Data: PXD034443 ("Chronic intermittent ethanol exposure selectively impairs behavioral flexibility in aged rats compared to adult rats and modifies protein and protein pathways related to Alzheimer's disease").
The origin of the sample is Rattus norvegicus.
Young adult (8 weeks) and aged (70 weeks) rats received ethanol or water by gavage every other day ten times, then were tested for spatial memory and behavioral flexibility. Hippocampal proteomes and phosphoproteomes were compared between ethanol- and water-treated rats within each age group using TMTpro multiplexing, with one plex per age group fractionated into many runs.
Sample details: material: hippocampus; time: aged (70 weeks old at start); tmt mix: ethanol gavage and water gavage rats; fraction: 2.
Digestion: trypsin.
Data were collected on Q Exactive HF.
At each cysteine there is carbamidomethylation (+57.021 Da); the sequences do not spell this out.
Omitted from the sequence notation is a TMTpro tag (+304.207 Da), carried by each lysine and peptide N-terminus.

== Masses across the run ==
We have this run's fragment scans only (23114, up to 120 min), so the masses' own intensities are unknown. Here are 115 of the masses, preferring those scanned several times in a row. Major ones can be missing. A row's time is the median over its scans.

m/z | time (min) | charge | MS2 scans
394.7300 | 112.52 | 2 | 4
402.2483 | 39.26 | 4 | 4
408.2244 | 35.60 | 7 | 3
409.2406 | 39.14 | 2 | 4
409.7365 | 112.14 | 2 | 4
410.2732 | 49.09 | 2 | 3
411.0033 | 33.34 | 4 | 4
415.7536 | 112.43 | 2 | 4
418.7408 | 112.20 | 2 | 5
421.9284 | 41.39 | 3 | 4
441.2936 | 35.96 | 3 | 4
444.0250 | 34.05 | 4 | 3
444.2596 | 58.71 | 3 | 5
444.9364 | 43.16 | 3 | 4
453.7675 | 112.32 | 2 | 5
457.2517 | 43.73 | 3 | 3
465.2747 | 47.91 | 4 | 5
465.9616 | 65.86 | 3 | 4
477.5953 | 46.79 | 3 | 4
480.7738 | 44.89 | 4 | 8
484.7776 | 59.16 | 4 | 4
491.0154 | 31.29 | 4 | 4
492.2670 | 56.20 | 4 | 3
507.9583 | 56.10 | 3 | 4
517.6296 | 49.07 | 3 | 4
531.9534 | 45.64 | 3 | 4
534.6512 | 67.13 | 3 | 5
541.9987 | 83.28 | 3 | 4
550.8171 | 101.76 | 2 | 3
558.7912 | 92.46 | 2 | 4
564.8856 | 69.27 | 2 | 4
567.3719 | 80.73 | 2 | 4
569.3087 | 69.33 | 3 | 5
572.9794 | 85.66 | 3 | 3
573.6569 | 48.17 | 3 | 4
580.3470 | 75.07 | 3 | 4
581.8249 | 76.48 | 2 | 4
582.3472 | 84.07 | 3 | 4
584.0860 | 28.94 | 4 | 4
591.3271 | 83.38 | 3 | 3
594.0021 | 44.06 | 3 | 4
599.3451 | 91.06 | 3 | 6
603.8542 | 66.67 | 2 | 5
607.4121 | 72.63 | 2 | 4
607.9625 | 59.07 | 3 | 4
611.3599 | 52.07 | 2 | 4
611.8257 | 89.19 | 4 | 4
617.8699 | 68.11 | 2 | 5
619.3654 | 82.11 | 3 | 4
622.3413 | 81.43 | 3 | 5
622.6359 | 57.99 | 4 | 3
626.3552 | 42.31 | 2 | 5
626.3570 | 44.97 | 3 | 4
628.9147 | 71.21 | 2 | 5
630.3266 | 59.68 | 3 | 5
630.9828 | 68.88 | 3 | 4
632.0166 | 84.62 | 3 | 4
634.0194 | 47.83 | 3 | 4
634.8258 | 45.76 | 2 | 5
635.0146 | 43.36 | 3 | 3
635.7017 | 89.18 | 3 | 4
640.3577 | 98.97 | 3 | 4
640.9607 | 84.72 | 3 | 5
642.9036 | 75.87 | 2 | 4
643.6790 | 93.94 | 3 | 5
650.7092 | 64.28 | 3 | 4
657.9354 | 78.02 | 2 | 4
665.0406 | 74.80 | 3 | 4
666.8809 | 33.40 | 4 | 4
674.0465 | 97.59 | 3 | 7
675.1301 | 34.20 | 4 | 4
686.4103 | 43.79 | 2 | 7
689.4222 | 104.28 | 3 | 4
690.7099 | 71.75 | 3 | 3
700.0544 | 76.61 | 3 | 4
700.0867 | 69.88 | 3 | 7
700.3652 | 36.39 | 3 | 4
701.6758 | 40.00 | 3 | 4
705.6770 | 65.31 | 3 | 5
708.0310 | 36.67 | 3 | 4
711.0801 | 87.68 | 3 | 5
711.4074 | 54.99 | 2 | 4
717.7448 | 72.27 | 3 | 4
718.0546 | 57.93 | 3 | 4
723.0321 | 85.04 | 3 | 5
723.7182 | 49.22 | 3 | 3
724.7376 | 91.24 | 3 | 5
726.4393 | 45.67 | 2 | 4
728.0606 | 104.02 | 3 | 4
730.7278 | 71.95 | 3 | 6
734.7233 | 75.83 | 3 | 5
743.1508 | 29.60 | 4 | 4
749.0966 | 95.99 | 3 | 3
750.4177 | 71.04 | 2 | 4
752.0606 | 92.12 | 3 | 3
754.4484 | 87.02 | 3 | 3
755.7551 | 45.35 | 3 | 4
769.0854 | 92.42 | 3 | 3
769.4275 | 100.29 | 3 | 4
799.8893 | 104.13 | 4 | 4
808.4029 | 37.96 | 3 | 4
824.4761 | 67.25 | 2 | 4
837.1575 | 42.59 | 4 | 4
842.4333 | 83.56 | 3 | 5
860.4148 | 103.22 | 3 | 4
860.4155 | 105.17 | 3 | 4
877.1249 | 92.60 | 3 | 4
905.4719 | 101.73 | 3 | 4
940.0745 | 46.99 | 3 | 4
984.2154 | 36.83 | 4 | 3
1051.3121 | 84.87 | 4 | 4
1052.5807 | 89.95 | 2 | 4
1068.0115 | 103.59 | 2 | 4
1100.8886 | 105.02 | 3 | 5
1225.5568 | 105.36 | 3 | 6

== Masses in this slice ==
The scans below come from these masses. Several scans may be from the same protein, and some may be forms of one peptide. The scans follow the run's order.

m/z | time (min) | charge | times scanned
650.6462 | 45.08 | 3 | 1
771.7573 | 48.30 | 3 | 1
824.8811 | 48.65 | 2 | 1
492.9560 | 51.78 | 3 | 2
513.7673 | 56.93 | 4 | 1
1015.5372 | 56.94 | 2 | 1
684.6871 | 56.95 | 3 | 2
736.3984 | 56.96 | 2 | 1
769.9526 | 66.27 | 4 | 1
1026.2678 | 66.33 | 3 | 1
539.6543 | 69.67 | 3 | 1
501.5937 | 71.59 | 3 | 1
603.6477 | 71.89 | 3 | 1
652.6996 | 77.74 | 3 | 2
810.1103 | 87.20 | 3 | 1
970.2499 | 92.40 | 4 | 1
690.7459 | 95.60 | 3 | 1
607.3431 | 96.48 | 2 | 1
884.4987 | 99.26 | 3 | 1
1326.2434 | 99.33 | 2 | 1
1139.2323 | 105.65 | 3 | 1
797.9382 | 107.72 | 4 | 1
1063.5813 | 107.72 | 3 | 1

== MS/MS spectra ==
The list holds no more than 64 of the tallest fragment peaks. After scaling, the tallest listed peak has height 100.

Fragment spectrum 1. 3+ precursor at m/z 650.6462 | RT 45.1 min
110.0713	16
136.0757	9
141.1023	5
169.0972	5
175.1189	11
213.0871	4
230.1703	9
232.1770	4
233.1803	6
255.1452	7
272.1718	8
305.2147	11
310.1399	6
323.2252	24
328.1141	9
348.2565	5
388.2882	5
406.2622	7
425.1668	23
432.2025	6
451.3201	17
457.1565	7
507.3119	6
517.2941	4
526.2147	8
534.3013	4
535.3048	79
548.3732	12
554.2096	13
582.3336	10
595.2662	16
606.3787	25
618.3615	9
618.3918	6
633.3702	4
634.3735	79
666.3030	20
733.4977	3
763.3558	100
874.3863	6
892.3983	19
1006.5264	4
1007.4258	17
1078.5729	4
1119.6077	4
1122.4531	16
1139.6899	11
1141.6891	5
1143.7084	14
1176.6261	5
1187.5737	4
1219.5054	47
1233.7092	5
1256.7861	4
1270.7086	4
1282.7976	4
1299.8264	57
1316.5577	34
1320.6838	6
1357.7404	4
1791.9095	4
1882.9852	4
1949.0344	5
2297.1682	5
Peak labels:
y1: 175.1189
y2: 272.1718
y3: 432.2025
y4: 595.2662
y5: 666.3030
y6: 763.3558
y7: 892.3983
y8: 1007.4258
y9: 1122.4531
y10: 1219.5054
y11: 1316.5577
b1: 406.2622
b2: 535.3048
b3: 634.3735
b8: 1187.5737
y2-NH3: 255.1452
y7-H2O: 874.3863
b2-H2O: 517.2941
a2: 507.3119
a3: 606.3787
internal PA-CO: 141.1023
internal PA: 169.0972
internal PD: 213.0871
internal PPD: 310.1399
internal PDD: 328.1141
internal PPDD: 425.1668
internal PDDE: 457.1565
internal PPDDE: 554.2096
imm(Y): 136.0757
whole tag: 305.2147
Peptide: TEVPPDDEPAYCPR
ID confidence: confident, 99%
Source protein: Rho GTPase activating protein 32 (Arhgap32, A0ABK0LN08)

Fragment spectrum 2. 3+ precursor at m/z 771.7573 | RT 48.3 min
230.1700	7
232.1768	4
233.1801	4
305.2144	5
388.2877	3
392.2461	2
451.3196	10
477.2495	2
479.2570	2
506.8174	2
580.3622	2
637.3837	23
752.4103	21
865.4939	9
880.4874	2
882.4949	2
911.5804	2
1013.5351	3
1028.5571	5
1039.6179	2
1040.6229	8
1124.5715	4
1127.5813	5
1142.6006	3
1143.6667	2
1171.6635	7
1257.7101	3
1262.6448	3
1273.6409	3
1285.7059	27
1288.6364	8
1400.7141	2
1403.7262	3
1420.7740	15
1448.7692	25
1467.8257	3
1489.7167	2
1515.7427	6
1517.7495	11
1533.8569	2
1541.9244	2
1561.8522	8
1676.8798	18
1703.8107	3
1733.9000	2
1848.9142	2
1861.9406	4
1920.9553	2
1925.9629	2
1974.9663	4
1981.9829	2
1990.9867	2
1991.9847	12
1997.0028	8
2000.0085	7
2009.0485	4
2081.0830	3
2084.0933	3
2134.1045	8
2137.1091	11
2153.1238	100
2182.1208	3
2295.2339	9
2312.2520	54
Peak labels:
y1: 451.3196
y2: 580.3622
y3: 637.3837
y4: 752.4103
y5: 865.4939
y6: 1028.5571
y7: 1142.6006
y8: 1273.6409
y10: 1489.7167
b1: 392.2461
b3: 911.5804
b4: 1040.6229
b5: 1171.6635
b6: 1285.7059
b7: 1448.7692
b8: 1561.8522
b9: 1676.8798
b10: 1733.9000
a5: 1143.6667
a6: 1257.7101
a7: 1420.7740
a8: 1533.8569
whole tag: 305.2144
Peptide: SKSEMNYIDGEK
ID confidence: confident, 99%
Source protein: Sorbin and SH3 domain containing 1 (Sorbs1, A0ABK0LDC1)

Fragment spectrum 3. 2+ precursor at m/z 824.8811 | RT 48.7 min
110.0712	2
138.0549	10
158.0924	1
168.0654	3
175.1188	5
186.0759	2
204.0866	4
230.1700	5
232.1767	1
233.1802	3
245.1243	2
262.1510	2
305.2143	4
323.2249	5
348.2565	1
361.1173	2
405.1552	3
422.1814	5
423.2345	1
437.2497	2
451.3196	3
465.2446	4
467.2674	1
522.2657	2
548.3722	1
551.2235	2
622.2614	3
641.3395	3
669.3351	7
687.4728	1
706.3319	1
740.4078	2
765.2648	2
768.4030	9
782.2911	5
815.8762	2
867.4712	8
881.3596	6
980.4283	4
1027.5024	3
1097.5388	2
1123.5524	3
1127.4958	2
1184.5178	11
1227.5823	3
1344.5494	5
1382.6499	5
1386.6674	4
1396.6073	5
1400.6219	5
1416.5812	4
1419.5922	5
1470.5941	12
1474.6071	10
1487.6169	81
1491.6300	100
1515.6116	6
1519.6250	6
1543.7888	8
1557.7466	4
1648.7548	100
Peak labels:
y1: 175.1188
y2: 262.1510
y3: 422.1814
y4: 551.2235
y5: 622.2614
y6: 782.2911
y7: 881.3596
y8: 980.4283
y9: 1127.4958
y10: 1184.5178
b1: 465.2446
b2: 522.2657
b3: 669.3351
b4: 768.4030
b5: 867.4712
b6: 1027.5024
b8: 1227.5823
y1-NH3: 158.0924
y2-NH3: 245.1243
y3-NH3: 405.1552
y6-NH3: 765.2648
a1: 437.2497
a3: 641.3395
a4: 740.4078
precursor-H2O²⁺: 815.8762
precursor: 1648.7548
whole tag: 305.2143
Peptide: CGFVVCAECSR
ID confidence: confident, 99%
Source protein: Pleckstrin homology domain-containing family F member 1 (Plekhf1, Q68FU1)

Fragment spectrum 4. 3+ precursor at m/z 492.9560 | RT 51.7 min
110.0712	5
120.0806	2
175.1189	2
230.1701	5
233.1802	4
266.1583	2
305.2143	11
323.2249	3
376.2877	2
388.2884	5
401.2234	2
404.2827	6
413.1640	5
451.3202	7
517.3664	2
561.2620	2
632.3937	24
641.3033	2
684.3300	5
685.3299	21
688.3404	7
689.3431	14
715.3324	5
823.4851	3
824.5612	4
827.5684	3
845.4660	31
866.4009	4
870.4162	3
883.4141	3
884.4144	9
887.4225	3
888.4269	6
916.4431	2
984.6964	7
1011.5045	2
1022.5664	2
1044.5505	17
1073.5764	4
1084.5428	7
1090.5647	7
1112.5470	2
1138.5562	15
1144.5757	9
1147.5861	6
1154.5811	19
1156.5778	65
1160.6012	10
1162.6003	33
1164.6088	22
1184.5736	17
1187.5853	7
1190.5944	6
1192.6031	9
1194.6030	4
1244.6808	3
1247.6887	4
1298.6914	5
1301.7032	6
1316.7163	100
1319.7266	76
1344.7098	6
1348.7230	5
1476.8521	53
Peak labels: none made
Peptide: no confident match

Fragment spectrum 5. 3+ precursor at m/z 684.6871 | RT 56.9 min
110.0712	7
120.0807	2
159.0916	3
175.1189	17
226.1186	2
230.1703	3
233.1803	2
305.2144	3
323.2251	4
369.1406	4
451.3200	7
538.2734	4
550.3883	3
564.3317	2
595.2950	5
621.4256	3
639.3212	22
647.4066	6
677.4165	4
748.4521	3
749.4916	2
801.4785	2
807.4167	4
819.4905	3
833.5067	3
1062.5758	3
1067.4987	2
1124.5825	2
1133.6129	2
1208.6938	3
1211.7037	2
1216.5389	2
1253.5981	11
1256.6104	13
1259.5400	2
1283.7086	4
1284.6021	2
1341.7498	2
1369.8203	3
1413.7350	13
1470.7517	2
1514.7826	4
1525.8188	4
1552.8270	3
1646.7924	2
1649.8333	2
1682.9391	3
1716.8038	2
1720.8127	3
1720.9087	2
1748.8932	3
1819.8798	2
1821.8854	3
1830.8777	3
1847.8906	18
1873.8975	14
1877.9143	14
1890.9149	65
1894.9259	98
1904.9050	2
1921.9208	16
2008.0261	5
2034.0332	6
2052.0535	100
Peak labels:
y1: 175.1189
y4: 538.2734
y5: 639.3212
y15: 1646.7924
b3: 564.3317
b4: 677.4165
b6: 833.5067
b11: 1413.7350
b12: 1514.7826
b14: 1748.8932
y11-NH3: 1259.5400
a14: 1720.9087
precursor: 2052.0535
imm(H): 110.0712
whole tag: 305.2144
Peptide: TTGLVGLAVCDTPHER with a sodium ion in place of a proton (+21.982 Da) (unlocalised)
ID confidence: probable, 90%
Source protein: NADH dehydrogenase [ubiquinone] 1 alpha subcomplex subunit 5 (Ndufa5, Q63362)

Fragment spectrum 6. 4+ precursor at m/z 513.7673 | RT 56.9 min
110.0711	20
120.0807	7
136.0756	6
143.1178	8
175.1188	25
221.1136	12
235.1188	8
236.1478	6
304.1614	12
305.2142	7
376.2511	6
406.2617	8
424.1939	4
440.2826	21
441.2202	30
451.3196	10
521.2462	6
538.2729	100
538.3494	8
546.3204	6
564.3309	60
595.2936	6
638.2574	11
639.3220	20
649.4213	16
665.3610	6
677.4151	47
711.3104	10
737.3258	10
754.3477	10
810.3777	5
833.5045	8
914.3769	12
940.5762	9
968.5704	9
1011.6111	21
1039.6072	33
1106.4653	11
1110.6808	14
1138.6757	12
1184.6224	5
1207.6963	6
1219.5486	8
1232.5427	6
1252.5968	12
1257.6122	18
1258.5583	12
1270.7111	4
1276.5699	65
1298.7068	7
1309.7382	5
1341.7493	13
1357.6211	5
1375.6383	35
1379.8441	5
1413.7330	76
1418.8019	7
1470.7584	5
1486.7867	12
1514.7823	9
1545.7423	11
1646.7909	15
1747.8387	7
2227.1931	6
The same neutral mass and time as scan 5, whose b3, b4, b6, b11, b12, y4, y5 and y15 recur. So this is probably the same peptide, although on its own this scan gives no match.
Peak labels: none made
Peptide: none found

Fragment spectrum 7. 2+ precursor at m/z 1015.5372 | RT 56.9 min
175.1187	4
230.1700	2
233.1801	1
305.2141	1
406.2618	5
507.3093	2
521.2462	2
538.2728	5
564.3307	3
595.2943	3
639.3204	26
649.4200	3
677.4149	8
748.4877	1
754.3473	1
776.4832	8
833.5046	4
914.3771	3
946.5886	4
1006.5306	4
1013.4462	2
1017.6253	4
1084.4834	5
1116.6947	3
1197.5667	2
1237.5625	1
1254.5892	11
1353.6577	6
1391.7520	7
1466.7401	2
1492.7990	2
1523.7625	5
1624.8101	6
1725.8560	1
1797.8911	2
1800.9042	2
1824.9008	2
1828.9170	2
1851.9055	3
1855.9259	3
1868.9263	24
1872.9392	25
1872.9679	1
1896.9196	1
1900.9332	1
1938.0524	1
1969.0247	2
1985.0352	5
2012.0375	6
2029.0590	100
Relative to scan 5, the neutral mass is about 21.98 Da lighter. Shared peaks include that scan's b3, b4, b6, y1, y4 and y5. Shifted by that mass: that scan's b11 to 1391.7520, b12 to 1492.7990, y15 to 1624.8101.
Peak labels:
y1: 175.1187
y4: 538.2728
y5: 639.3204
y6: 754.3473
y7: 914.3771
y8: 1013.4462
y9: 1084.4834
y10: 1197.5667
y11: 1254.5892
y12: 1353.6577
y13: 1466.7401
y14: 1523.7625
y15: 1624.8101
b1: 406.2618
b2: 507.3093
b3: 564.3307
b4: 677.4149
b5: 776.4832
b6: 833.5046
b7: 946.5886
b8: 1017.6253
b9: 1116.6947
b11: 1391.7520
b12: 1492.7990
y4-NH3: 521.2462
y11-NH3: 1237.5625
a4: 649.4200
a5: 748.4877
precursor-H2O²⁺: 1006.5306
whole tag: 305.2141
Peptide: TTGLVGLAVCDTPHER
ID confidence: confident, 99%
Source protein: NADH dehydrogenase [ubiquinone] 1 alpha subcomplex subunit 5 (Ndufa5, Q63362)

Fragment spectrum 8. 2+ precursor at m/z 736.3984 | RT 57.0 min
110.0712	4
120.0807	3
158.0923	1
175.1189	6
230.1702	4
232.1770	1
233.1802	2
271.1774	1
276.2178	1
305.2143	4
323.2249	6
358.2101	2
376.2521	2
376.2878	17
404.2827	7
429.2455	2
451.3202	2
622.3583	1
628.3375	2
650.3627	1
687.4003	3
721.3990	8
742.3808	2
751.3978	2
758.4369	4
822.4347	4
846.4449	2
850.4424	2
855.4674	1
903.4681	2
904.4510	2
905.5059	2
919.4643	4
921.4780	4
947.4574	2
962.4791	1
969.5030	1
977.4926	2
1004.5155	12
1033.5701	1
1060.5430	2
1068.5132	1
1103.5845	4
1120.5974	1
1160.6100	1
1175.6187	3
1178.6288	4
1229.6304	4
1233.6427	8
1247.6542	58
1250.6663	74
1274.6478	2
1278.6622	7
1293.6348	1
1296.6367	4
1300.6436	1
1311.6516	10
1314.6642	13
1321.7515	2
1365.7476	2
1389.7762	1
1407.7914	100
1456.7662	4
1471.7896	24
Peak labels:
y1: 175.1189
y5: 650.3627
y6: 721.3990
y7: 850.4424
y8: 921.4780
y9: 1068.5132
b1: 404.2827
b3: 622.3583
b4: 751.3978
b5: 822.4347
b6: 969.5030
y1-NH3: 158.0923
y2-NH3: 271.1774
y3-NH3: 358.2101
y8-H2O: 903.4681
y8-NH3: 904.4510
y9-CH4SO: 1004.5155
b4-CH4SO: 687.4003
b5-CH4SO: 758.4369
b6-CH4SO: 905.5059
b7-CH4SO: 1033.5701
b8-CH4SO: 1120.5974
a1: 376.2878
precursor: 1471.7896
imm(F): 120.0807
whole tag: 305.2143
Peptide: VM[Oxidation]AEAFQSLR
ID confidence: probable, 90%
Source protein: Glutamate receptor 1 (Gria1, P19490)

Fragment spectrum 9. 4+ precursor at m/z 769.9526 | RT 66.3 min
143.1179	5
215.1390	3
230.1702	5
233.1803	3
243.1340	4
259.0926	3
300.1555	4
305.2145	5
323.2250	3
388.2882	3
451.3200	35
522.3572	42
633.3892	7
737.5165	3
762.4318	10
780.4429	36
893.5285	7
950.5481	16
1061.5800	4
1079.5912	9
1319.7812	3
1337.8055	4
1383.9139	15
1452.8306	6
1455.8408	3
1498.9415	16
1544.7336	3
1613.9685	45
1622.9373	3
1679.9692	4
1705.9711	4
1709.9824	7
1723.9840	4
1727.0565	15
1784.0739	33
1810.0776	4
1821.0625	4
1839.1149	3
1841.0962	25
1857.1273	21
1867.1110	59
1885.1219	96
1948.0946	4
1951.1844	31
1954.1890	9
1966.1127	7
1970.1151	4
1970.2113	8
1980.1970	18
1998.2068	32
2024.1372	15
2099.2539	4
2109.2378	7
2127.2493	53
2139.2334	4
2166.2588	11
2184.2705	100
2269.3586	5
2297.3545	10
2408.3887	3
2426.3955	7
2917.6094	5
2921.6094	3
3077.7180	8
Peak labels:
y1: 451.3200
y2: 522.3572
y4: 780.4429
y5: 893.5285
y6: 950.5481
y7: 1079.5912
b1: 737.5165
b4: 1383.9139
b5: 1498.9415
b6: 1613.9685
b7: 1727.0565
b8: 1784.0739
b9: 1885.1219
b10: 1998.2068
b11: 2127.2493
b12: 2184.2705
b13: 2297.3545
b14: 2426.3955
y3-H2O: 633.3892
y4-H2O: 762.4318
y7-H2O: 1061.5800
b9-H2O: 1867.1110
b10-H2O: 1980.1970
b11-H2O: 2109.2378
b12-H2O: 2166.2588
b14-H2O: 2408.3887
a9: 1857.1273
a10: 1970.2113
a11: 2099.2539
a13: 2269.3586
internal TI: 215.1390
internal IE: 243.1340
internal EE: 259.0926
internal IEG: 300.1555
whole tag: 305.2145
Peptide: KKVDDDLGTIEGLEEAK
ID confidence: confident, 99%
Source protein: Myosin-10 (Myh10, Q9JLT0)

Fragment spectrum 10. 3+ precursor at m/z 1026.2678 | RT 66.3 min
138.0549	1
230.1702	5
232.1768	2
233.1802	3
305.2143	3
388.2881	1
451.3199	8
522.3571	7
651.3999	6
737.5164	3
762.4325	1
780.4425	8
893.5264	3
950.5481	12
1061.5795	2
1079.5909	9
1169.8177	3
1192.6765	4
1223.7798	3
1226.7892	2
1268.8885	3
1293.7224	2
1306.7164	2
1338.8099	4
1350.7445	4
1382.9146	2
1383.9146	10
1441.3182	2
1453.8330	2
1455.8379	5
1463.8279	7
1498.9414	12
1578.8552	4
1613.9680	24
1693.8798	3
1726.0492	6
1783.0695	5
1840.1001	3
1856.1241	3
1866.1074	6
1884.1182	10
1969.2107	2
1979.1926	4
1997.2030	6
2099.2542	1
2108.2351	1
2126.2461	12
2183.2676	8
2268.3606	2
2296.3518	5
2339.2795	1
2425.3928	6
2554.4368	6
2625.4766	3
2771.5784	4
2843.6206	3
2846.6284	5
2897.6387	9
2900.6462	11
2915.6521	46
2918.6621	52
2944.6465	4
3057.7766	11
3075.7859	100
Same neutral mass as scan 9, in a different charge state and at about the same time. Recurring here: scan 9's b5, b6, y1, y2, y4, y5, y6 and y7.
Peak labels:
y1: 451.3199
y2: 522.3571
y3: 651.3999
y4: 780.4425
y5: 893.5264
y6: 950.5481
y7: 1079.5909
y8: 1192.6765
y9: 1293.7224
y10: 1350.7445
y11: 1463.8279
y12: 1578.8552
y13: 1693.8798
b1: 737.5164
b2: 1169.8177
b3: 1268.8885
b4: 1383.9146
b5: 1498.9414
b6: 1613.9680
y4-H2O: 762.4325
y7-H2O: 1061.5795
whole tag: 305.2143
Peptide: KKVDDDLGTIEGLEEAK
ID confidence: confident, 99%
Source protein: Myosin-10 (Myh10, Q9JLT0)

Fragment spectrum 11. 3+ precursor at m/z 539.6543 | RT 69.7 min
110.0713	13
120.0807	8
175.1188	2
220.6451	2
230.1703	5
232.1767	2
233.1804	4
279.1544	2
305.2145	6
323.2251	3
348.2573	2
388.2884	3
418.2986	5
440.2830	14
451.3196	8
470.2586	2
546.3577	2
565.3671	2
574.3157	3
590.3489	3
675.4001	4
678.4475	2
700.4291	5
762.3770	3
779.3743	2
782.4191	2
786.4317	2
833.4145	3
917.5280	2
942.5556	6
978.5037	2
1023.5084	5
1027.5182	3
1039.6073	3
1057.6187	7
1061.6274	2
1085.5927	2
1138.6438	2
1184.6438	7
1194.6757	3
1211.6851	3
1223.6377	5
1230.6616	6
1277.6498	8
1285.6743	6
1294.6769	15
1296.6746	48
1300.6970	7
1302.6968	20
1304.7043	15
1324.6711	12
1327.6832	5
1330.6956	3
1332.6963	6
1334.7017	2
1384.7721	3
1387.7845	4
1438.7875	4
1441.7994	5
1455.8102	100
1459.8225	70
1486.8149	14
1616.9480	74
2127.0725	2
Peak labels:
y1: 451.3196
y4: 678.4475
y6: 942.5556
b1: 418.2986
b2: 546.3577
b3: 675.4001
precursor: 1616.9480
whole tag: 305.2145
Peptide: LQELEGAVK plus a sodium ion in place of a proton (+21.982 Da), site not determined
ID confidence: possible, 40%
Also possible: other (possible, 60%)
Source protein: Myosin-10 (Myh10, Q9JLT0), if the peptide is right

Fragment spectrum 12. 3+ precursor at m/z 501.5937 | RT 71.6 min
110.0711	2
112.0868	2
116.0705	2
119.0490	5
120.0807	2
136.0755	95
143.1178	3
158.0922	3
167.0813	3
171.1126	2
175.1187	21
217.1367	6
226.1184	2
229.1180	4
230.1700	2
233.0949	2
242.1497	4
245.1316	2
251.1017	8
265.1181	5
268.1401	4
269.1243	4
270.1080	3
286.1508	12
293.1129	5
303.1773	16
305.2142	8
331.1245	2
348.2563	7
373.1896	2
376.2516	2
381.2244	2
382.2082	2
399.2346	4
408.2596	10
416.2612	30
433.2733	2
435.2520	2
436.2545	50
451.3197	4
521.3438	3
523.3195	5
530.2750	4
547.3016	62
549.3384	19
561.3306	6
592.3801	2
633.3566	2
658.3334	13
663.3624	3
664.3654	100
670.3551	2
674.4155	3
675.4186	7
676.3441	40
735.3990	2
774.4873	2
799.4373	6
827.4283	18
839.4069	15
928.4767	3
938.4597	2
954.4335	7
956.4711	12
Peak labels:
y1: 175.1187
y2: 303.1773
y3: 416.2612
y4: 547.3016
y5: 676.3441
y6: 839.4069
y7: 954.4335
b1: 436.2545
b2: 549.3384
b3: 664.3654
b4: 827.4283
b5: 956.4711
y1-NH3: 158.0922
y2-NH3: 286.1508
y3-NH3: 399.2346
y4-NH3: 530.2750
y5-H2O: 658.3334
b5-H2O: 938.4597
a1: 408.2596
a2: 521.3438
a4: 799.4373
a5: 928.4767
internal ML-CO: 217.1367
internal LD: 229.1180
internal LQ: 242.1497
internal ML: 245.1316
internal YE-CO: 265.1181
internal YE: 293.1129
internal MLQ: 373.1896
imm(R-NH3): 112.0868
imm(Y): 136.0755
whole tag: 305.2142
Peptide: MLDYEMLQR
ID confidence: confident, 99%
Source protein: CAP-Gly domain-containing linker protein 2 (Clip2, O55156)

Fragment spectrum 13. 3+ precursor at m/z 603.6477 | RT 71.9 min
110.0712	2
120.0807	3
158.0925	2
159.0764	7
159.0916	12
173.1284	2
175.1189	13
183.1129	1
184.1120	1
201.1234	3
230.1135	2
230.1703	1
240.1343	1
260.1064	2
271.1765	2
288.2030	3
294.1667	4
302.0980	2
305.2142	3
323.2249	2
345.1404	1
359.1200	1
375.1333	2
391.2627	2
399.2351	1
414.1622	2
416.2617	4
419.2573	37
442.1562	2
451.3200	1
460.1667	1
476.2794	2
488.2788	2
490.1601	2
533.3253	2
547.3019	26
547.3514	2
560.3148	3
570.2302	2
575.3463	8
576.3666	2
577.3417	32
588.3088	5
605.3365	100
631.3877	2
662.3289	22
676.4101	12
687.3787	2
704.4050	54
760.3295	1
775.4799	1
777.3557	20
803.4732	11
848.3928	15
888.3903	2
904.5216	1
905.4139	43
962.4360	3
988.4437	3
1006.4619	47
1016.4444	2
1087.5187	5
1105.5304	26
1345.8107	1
Peak labels:
y1: 175.1189
y2: 288.2030
y3: 416.2617
y4: 547.3019
y5: 662.3289
y6: 777.3557
y7: 848.3928
y8: 905.4139
y9: 1006.4619
y10: 1105.5304
b1: 419.2573
b2: 605.3365
b3: 704.4050
b4: 803.4732
b5: 904.5216
y1-NH3: 158.0925
y2-NH3: 271.1765
y3-NH3: 399.2351
y6-NH3: 760.3295
y8-NH3: 888.3903
y9-H2O: 988.4437
y10-H2O: 1087.5187
b2-NH3: 588.3088
b3-NH3: 687.3787
a1: 391.2627
a2: 577.3417
a3: 676.4101
a4: 775.4799
internal TG: 159.0764
internal VT-CO: 173.1284
internal VT-H2O: 183.1129
internal VT: 201.1234
internal TGA: 230.1135
internal MQ: 260.1064
internal ADD: 302.0980
internal TGAD: 345.1404
internal GADD: 359.1200
internal DMQ: 375.1333
internal DDMQ: 490.1601
imm(W): 159.0916
whole tag: 305.2142
Peptide: NWVVTGADDMQIR
ID confidence: confident, 99%
Source protein: Coatomer subunit beta' (Copb2, O35142)

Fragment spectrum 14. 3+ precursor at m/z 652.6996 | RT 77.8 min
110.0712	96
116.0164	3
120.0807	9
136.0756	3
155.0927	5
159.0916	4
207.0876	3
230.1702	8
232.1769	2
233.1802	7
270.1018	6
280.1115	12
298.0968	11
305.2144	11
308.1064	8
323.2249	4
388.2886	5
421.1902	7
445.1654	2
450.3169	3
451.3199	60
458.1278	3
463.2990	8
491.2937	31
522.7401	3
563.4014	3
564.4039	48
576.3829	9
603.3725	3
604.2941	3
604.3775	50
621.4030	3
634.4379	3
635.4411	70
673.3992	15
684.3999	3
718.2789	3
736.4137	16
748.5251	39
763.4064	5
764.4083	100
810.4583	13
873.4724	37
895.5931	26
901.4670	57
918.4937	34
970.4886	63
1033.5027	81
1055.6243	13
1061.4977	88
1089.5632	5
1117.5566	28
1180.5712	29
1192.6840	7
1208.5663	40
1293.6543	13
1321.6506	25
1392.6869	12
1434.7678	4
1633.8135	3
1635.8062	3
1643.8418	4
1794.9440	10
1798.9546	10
Peak labels:
y1: 451.3199
y2: 564.4039
y3: 635.4411
y4: 748.5251
y5: 895.5931
y6: 1055.6243
y7: 1192.6840
b1: 491.2937
b2: 604.3775
b3: 764.4083
b4: 901.4670
b5: 1061.4977
b6: 1208.5663
b7: 1321.6506
b8: 1392.6869
a1: 463.2990
a2: 576.3829
a3: 736.4137
a4: 873.4724
a5: 1033.5027
a6: 1180.5712
a7: 1293.6543
internal CH-CO: 270.1018
internal CF-CO: 280.1115
internal CH: 298.0968
internal CF: 308.1064
internal CFL: 421.1902
internal HCF: 445.1654
internal CHC: 458.1278
imm(H): 110.0712
imm(F): 120.0807
imm(W): 159.0916
whole tag: 305.2144
Peptide: WICHCFLALK
ID confidence: confident, 99%
Source protein: Numb-like protein (Numbl, A1L1I3)

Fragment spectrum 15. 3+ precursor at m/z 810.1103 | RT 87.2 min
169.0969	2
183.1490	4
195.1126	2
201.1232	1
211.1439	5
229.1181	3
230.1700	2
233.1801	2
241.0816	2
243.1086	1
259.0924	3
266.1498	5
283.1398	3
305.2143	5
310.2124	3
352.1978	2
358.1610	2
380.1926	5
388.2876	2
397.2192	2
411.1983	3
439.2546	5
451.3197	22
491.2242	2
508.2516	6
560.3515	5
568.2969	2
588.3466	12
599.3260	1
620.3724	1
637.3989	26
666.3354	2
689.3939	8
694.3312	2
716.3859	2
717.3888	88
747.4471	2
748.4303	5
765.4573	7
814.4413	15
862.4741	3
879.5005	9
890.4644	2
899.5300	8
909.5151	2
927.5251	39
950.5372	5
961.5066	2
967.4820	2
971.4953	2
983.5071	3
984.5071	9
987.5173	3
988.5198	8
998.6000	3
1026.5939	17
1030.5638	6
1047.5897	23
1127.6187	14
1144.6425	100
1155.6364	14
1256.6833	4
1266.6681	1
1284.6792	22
Peak labels:
y1: 451.3197
y2: 637.3989
y3: 765.4573
y4: 879.5005
y5: 950.5372
y6: 1047.5897
y7: 1144.6425
b2: 588.3466
b3: 717.3888
b4: 814.4413
b5: 927.5251
b6: 1026.5939
b7: 1155.6364
b8: 1284.6792
y2-NH3: 620.3724
y3-H2O: 747.4471
y3-NH3: 748.4303
y4-NH3: 862.4741
y6-NH3: 1030.5638
y7-NH3: 1127.6187
b5-H2O: 909.5151
b8-H2O: 1266.6681
a2: 560.3515
a3: 689.3939
a5: 899.5300
a6: 998.6000
a8: 1256.6833
internal PA: 169.0969
internal PL-CO: 183.1490
internal PP: 195.1126
internal VE-CO: 201.1232
internal PL: 211.1439
internal VE: 229.1181
internal EE-H2O: 241.0816
internal NQ: 243.1086
internal EE: 259.0924
internal PPA: 266.1498
internal PAN: 283.1398
internal PLV: 310.2124
internal VEE: 358.1610
internal PPAN: 380.1926
internal PANQ: 411.1983
internal EPLV: 439.2546
internal PPANQ: 508.2516
internal PLVEE: 568.2969
internal PPANQW: 694.3312
whole tag: 305.2143
Peptide: PWEPLVEEPPANQWK
ID confidence: confident, 99%
Source protein: NADH dehydrogenase [ubiquinone] 1 alpha subcomplex subunit 5 (Ndufa5, Q63362)

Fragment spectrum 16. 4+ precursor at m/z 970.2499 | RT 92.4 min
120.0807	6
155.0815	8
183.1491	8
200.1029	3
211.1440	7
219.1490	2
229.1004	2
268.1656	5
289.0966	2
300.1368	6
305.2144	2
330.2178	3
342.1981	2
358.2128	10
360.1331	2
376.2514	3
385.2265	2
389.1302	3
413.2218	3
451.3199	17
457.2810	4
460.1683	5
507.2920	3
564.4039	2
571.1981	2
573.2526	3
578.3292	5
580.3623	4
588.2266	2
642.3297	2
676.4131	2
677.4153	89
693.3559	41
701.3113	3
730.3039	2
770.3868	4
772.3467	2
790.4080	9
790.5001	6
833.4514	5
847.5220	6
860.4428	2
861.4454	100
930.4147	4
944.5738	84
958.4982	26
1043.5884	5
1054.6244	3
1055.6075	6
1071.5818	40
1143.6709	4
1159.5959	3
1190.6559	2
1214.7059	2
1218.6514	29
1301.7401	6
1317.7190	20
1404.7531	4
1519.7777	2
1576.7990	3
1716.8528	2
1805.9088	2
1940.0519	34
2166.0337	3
Peak labels:
y1: 451.3199
y2: 580.3623
y3: 677.4153
y4: 790.5001
y5: 847.5220
y6: 944.5738
y8: 1143.6709
y9: 1214.7059
y10: 1301.7401
b1: 376.2514
b2: 507.2920
b3: 578.3292
b4: 693.3559
b5: 790.4080
b6: 861.4454
b7: 958.4982
b8: 1071.5818
b9: 1218.6514
b10: 1317.7190
b11: 1404.7531
b12: 1519.7777
b13: 1576.7990
b16: 1805.9088
y7-H2O: 1054.6244
y7-NH3: 1055.6075
b15-H2O: 1716.8528
a6: 833.4514
a8: 1043.5884
a9: 1190.6559
internal PG: 155.0815
internal PI-CO: 183.1491
internal AQ: 200.1029
internal PI: 211.1440
internal PM: 229.1004
internal PGL: 268.1656
internal QC: 289.0966
internal PMA: 300.1368
internal PIF: 358.2128
internal AQC: 360.1331
internal CPM: 389.1302
internal PMAI: 413.2218
internal PIFV: 457.2810
internal CPMA: 460.1683
imm(F): 120.0807
whole tag: 305.2144
Peptide: AMADPAPIFVSDGSAAAQCPMAISAAQPGLPEK
ID confidence: confident, 99%
Source protein: Rho GTPase activating protein 32 (Arhgap32, A0ABK0LN08)

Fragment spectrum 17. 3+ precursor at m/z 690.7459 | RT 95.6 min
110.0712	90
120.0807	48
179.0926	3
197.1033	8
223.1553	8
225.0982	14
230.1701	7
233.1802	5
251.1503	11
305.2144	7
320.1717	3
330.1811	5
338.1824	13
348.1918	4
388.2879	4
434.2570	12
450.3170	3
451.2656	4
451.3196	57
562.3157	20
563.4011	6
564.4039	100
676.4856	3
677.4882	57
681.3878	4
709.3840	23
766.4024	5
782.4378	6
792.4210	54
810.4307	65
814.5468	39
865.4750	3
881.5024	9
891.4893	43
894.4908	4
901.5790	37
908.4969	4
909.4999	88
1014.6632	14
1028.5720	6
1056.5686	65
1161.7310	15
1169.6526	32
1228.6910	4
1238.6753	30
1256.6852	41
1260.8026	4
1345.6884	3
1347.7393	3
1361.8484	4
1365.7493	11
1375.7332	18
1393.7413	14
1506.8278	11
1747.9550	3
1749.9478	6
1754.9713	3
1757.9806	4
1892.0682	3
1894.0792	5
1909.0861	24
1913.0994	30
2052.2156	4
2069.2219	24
Peak labels:
y1: 451.3196
y2: 564.4039
y3: 677.4882
y4: 814.5468
y5: 901.5790
y6: 1014.6632
y7: 1161.7310
y8: 1260.8026
y9: 1361.8484
b1: 434.2570
b2: 562.3157
b3: 709.3840
b4: 810.4307
b5: 909.4999
b6: 1056.5686
b7: 1169.6526
b8: 1256.6852
b9: 1393.7413
b10: 1506.8278
b4-H2O: 792.4210
b5-H2O: 891.4893
b8-H2O: 1238.6753
b9-H2O: 1375.7332
a3: 681.3878
a4: 782.4378
a5: 881.5024
a6: 1028.5720
a8: 1228.6910
a9: 1365.7493
internal SH-CO: 197.1033
internal HL-CO: 223.1553
internal SH: 225.0982
internal HL: 251.1503
internal LSH-H2O: 320.1717
internal FTV-H2O: 330.1811
internal LSH: 338.1824
internal FTV: 348.1918
internal LSHL: 451.2656
imm(H): 110.0712
imm(F): 120.0807
whole tag: 305.2144
Peptide: EQFTVFLSHLLK
ID confidence: confident, 99%
Source protein: MTOR-associated protein MEAK7 (Meak7, A0ABK0LQB5)

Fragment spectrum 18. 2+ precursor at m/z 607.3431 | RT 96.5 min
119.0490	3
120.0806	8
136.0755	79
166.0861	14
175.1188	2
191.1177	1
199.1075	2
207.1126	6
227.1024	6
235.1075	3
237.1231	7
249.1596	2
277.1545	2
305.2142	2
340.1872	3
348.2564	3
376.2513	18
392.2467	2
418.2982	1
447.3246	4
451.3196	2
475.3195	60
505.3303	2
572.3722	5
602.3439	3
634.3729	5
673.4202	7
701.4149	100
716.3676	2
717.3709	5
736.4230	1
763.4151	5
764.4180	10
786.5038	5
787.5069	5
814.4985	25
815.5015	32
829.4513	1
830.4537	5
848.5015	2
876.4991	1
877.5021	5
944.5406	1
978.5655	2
Peak labels:
y1: 166.0861
y2: 237.1231
b1: 376.2513
b2: 475.3195
b3: 572.3722
b4: 701.4149
b5: 814.4985
a1: 348.2564
a2: 447.3246
a4: 673.4202
a5: 786.5038
internal PE-CO: 199.1075
internal YA-CO: 207.1126
internal PE: 227.1024
internal YA: 235.1075
internal LY-CO: 249.1596
internal LY: 277.1545
internal PEL: 340.1872
imm(F): 120.0806
imm(Y): 136.0755
whole tag: 305.2142
Peptide: AVPELYAF
ID confidence: confident, 99%
Source protein: Neuronal pentraxin receptor (Nptxr, O35764)

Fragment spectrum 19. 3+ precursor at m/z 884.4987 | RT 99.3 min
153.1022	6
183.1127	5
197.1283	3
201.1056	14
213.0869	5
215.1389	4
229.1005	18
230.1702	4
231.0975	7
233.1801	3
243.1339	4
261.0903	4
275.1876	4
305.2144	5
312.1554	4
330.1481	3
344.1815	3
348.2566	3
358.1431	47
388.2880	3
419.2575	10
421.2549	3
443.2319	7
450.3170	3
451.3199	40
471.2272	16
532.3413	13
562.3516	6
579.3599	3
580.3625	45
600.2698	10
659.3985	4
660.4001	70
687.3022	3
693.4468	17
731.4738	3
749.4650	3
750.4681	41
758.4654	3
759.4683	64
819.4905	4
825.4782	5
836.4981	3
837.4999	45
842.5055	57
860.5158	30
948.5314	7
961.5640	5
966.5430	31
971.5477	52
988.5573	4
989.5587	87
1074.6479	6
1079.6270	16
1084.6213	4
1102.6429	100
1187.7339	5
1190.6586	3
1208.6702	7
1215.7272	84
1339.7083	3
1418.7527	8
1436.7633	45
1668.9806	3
Peak labels:
y1: 451.3199
y2: 580.3625
y3: 693.4468
y4: 750.4681
y5: 837.4999
y6: 966.5430
y7: 1079.6270
y8: 1208.6702
y9: 1339.7083
y10: 1436.7633
b1: 419.2575
b2: 532.3413
b3: 660.4001
b4: 759.4683
b5: 860.5158
b6: 989.5587
b7: 1102.6429
b8: 1215.7272
y2-H2O: 562.3516
y5-H2O: 819.4905
y6-H2O: 948.5314
y8-H2O: 1190.6586
y10-H2O: 1418.7527
b5-H2O: 842.5055
b6-H2O: 971.5477
a4: 731.4738
a6: 961.5640
a7: 1074.6479
a8: 1187.7339
internal PM-CO: 201.1056
internal TE-H2O: 213.0869
internal EL-CO: 215.1389
internal PM: 229.1005
internal TE: 231.0975
internal EL: 243.1339
internal ME: 261.0903
internal TEL: 344.1815
internal PME: 358.1431
internal LPME: 471.2272
internal PMEIE: 600.2698
internal PMEIES: 687.3022
whole tag: 305.2144
Peptide: NLQVTELLPMEIESGLEK
ID confidence: confident, 99%
Source protein: Complex I assembly factor TIMMDC1, mitochondrial (Timmdc1, Q6AY94)

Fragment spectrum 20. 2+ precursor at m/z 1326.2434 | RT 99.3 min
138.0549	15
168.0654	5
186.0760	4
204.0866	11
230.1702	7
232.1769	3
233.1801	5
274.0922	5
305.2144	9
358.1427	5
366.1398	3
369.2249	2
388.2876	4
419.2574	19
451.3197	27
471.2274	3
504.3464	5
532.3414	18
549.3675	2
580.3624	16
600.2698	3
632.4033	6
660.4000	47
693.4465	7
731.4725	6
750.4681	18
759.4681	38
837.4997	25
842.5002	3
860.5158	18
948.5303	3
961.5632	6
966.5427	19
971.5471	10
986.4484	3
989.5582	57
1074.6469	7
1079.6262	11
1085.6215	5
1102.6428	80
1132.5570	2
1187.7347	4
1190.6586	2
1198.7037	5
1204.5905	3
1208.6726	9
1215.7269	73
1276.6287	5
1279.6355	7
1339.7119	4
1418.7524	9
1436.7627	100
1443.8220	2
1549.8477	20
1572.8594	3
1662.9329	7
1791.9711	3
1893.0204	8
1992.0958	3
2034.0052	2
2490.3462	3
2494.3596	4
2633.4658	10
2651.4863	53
The same neutral mass as scan 19, in a different charge state and at about the same time. The peaks in common include scan 19's y3, y4, y5, y6, y7, y8, y9 and y10.
Peak labels:
y1: 451.3197
y2: 580.3624
y3: 693.4465
y4: 750.4681
y5: 837.4997
y6: 966.5427
y7: 1079.6262
y8: 1208.6726
y9: 1339.7119
y10: 1436.7627
y11: 1549.8477
y12: 1662.9329
y13: 1791.9711
y14: 1893.0204
y15: 1992.0958
b1: 419.2574
b2: 532.3414
b3: 660.4000
b4: 759.4681
b5: 860.5158
b6: 989.5582
b7: 1102.6428
b8: 1215.7269
b10: 1443.8220
b11: 1572.8594
y6-H2O: 948.5303
y8-H2O: 1190.6586
y10-H2O: 1418.7524
b5-H2O: 842.5002
b6-H2O: 971.5471
b7-NH3: 1085.6215
b8-NH3: 1198.7037
a2: 504.3464
a3: 632.4033
a4: 731.4725
a6: 961.5632
a7: 1074.6469
a8: 1187.7347
precursor: 2651.4863
internal PME: 358.1427
internal LPME: 471.2274
internal PMEIE: 600.2698
whole tag: 305.2144
Peptide: NLQVTELLPMEIESGLEK
ID confidence: confident, 99%
Source protein: Complex I assembly factor TIMMDC1, mitochondrial (Timmdc1, Q6AY94)

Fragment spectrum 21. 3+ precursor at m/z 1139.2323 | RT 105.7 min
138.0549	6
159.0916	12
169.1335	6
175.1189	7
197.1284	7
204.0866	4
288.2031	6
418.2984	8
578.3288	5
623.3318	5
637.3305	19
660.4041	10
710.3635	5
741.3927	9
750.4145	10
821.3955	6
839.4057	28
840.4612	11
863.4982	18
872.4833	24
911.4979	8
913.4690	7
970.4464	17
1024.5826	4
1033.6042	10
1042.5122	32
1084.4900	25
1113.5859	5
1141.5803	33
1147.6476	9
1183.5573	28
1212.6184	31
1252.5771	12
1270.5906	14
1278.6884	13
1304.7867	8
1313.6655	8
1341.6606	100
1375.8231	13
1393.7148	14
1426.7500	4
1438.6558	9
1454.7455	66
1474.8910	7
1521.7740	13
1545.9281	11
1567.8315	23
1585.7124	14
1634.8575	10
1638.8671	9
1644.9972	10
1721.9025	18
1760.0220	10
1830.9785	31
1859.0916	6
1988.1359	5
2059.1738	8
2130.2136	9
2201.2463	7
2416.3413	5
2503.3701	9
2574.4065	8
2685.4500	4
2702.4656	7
Peak labels:
y1: 175.1189
y2: 288.2031
y5: 637.3305
y6: 750.4145
y7: 863.4982
y9: 1033.6042
y10: 1147.6476
y11: 1278.6884
y12: 1393.7148
y13: 1521.7740
y14: 1634.8575
y16: 1830.9785
b4: 623.3318
b5: 710.3635
b6: 839.4057
b7: 970.4464
b8: 1084.4900
b9: 1183.5573
b10: 1270.5906
b12: 1585.7124
b6-H2O: 821.3955
b10-H2O: 1252.5771
b11-H2O: 1438.6558
imm(W): 159.0916
Peptide: GSSSSEMNVSWEPVLQDMNGILLGYEIR
ID confidence: confident, 99%
Source protein: Contactin-2 (Cntn2, P22063)

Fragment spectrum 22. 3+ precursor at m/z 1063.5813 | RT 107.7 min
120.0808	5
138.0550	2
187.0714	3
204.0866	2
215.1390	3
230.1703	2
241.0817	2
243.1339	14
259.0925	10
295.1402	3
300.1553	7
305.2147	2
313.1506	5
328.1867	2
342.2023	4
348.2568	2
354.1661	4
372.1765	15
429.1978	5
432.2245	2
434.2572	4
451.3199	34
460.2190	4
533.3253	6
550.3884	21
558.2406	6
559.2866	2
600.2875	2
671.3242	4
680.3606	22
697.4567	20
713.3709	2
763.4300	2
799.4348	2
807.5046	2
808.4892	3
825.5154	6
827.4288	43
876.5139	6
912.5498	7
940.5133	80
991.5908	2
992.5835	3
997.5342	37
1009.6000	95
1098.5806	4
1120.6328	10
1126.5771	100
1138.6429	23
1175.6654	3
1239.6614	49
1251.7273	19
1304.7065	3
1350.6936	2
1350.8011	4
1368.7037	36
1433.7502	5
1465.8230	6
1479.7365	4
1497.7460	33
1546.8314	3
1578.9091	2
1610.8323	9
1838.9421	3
Peak labels:
y1: 451.3199
y2: 550.3884
y3: 697.4567
y4: 825.5154
y5: 912.5498
y6: 1009.6000
y7: 1138.6429
y8: 1251.7273
y9: 1350.8011
y10: 1465.8230
y11: 1578.9091
b1: 434.2572
b2: 533.3253
b3: 680.3606
b4: 827.4288
b5: 940.5133
b6: 997.5342
b7: 1126.5771
b8: 1239.6614
b9: 1368.7037
b10: 1497.7460
b11: 1610.8323
b13: 1838.9421
y4-H2O: 807.5046
y4-NH3: 808.4892
y6-H2O: 991.5908
y7-H2O: 1120.6328
b4-CH4SO: 763.4300
b5-CH4SO: 876.5139
b8-CH4SO: 1175.6654
b9-CH4SO: 1304.7065
b9-H2O: 1350.6936
b10-CH4SO: 1433.7502
b10-H2O: 1479.7365
b11-CH4SO: 1546.8314
a4: 799.4348
a7: 1098.5806
internal GE: 187.0714
internal EL-CO: 215.1390
internal EE-H2O: 241.0817
internal EL: 243.1339
internal EE: 259.0925
internal PSQ-H2O: 295.1402
internal LGE: 300.1553
internal PSQ: 313.1506
internal LDV: 328.1867
internal ILD: 342.2023
internal ELE-H2O: 354.1661
internal ELE: 372.1765
internal GELE: 429.1978
internal PSQF: 460.2190
internal PSQFV: 559.2866
imm(F): 120.0808
whole tag: 305.2147
Peptide: EVM[Oxidation]FLGELEEILDVIEPSQFVK
ID confidence: confident, 99%
Source protein: Serine/threonine-protein phosphatase 2A 56 kDa regulatory subunit (Ppp2r5e, A0ABK0LBC2)

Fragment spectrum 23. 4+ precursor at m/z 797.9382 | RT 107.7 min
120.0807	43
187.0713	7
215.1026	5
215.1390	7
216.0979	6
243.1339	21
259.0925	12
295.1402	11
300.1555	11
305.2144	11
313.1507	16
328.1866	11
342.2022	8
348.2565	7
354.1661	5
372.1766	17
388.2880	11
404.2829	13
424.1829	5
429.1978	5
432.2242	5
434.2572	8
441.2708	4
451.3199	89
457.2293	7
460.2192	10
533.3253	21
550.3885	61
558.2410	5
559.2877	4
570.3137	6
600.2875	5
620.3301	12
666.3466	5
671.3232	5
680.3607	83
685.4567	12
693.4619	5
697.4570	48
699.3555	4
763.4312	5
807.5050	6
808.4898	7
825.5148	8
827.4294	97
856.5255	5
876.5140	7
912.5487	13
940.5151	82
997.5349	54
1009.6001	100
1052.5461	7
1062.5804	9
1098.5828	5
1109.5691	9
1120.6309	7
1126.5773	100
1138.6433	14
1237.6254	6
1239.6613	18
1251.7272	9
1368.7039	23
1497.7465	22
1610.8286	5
Same neutral mass as scan 22, at another charge and at about the same time. Recurring here: that scan's y1, y2, y3, y4, y5, y6, y7 and y8.
Peak labels:
y1: 451.3199
y2: 550.3885
y3: 697.4570
y4: 825.5148
y5: 912.5487
y6: 1009.6001
y7: 1138.6433
y8: 1251.7272
b1: 434.2572
b2: 533.3253
b3: 680.3607
b4: 827.4294
b5: 940.5151
b6: 997.5349
b7: 1126.5773
b8: 1239.6613
b9: 1368.7039
b10: 1497.7465
b11: 1610.8286
y4-H2O: 807.5050
y4-NH3: 808.4898
y7-H2O: 1120.6309
b4-CH4SO: 763.4312
b5-CH4SO: 876.5140
b7-CH4SO: 1062.5804
a7: 1098.5828
internal GE: 187.0713
internal DV: 215.1026
internal EL-CO: 215.1390
internal SQ: 216.0979
internal EL: 243.1339
internal EE: 259.0925
internal PSQ-H2O: 295.1402
internal LGE: 300.1555
internal PSQ: 313.1507
internal LDV: 328.1866
internal ILD: 342.2022
internal ELE-H2O: 354.1661
internal ELE: 372.1766
internal GELE: 429.1978
internal ILDV: 441.2708
internal DVIE: 457.2293
internal PSQF: 460.2192
internal PSQFV: 559.2877
imm(F): 120.0807
whole tag: 305.2144
Peptide: EVM[Oxidation]FLGELEEILDVIEPSQFVK
ID confidence: confident, 99%
Source protein: Serine/threonine-protein phosphatase 2A 56 kDa regulatory subunit (Ppp2r5e, A0ABK0LBC2)

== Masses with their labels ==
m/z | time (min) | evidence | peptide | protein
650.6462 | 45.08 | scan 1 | TEVPPDDEPAYCPR | Arhgap32
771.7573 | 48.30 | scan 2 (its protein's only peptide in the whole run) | SKSEMNYIDGEK | Sorbs1 (rests on one peptide)
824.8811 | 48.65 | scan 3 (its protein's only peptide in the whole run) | CGFVVCAECSR | Plekhf1 (rests on one peptide)
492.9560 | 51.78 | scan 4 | unlabelled | -
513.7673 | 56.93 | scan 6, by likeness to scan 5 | TTGLVGLAVCDTPHER, carrying a sodium ion in place of a proton (+21.982 Da) at an undetermined site | Ndufa5
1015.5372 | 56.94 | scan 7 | TTGLVGLAVCDTPHER | Ndufa5
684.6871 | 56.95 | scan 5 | TTGLVGLAVCDTPHER with a sodium ion in place of a proton (+21.982 Da); the site is not settled | Ndufa5
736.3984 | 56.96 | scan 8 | VM[Oxidation]AEAFQSLR | Gria1
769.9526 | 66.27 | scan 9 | KKVDDDLGTIEGLEEAK | Myh10
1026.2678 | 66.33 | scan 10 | KKVDDDLGTIEGLEEAK | Myh10
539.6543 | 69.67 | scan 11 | LQELEGAVK with a sodium ion in place of a proton (+21.982 Da) (unlocalised) (only a guess) | Myh10, if the peptide is right
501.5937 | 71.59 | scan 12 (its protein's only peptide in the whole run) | MLDYEMLQR | Clip2 (rests on one peptide)
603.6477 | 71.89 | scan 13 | NWVVTGADDMQIR | Copb2
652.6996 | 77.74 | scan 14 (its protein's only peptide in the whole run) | WICHCFLALK | Numbl (rests on one peptide)
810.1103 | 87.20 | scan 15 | PWEPLVEEPPANQWK | Ndufa5
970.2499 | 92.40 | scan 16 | AMADPAPIFVSDGSAAAQCPMAISAAQPGLPEK | Arhgap32
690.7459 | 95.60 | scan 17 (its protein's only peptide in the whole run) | EQFTVFLSHLLK | Meak7 (rests on one peptide)
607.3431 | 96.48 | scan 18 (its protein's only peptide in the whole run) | AVPELYAF | Nptxr (rests on one peptide)
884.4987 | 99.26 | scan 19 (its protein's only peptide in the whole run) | NLQVTELLPMEIESGLEK | Timmdc1 (rests on one peptide)
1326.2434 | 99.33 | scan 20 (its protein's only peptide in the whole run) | NLQVTELLPMEIESGLEK | Timmdc1 (rests on one peptide)
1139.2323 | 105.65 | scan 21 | GSSSSEMNVSWEPVLQDMNGILLGYEIR | Cntn2
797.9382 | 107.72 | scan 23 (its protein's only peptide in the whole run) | EVM[Oxidation]FLGELEEILDVIEPSQFVK | Ppp2r5e (rests on one peptide)
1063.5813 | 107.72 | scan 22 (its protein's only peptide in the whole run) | EVM[Oxidation]FLGELEEILDVIEPSQFVK | Ppp2r5e (rests on one peptide)

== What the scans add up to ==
- Scans 1 and 16: 2 peptides of Rho GTPase activating protein 32 (Arhgap32, A0ABK0LN08). These scans cover residues 1380-1412 and 1628-1641 of its 2112 residues.
- Scans 5, 7 and 15: 2 peptides of NADH dehydrogenase [ubiquinone] 1 alpha subcomplex subunit 5 (Ndufa5, Q63362). These scans cover residues 8-23 and 99-113 of its 116 residues.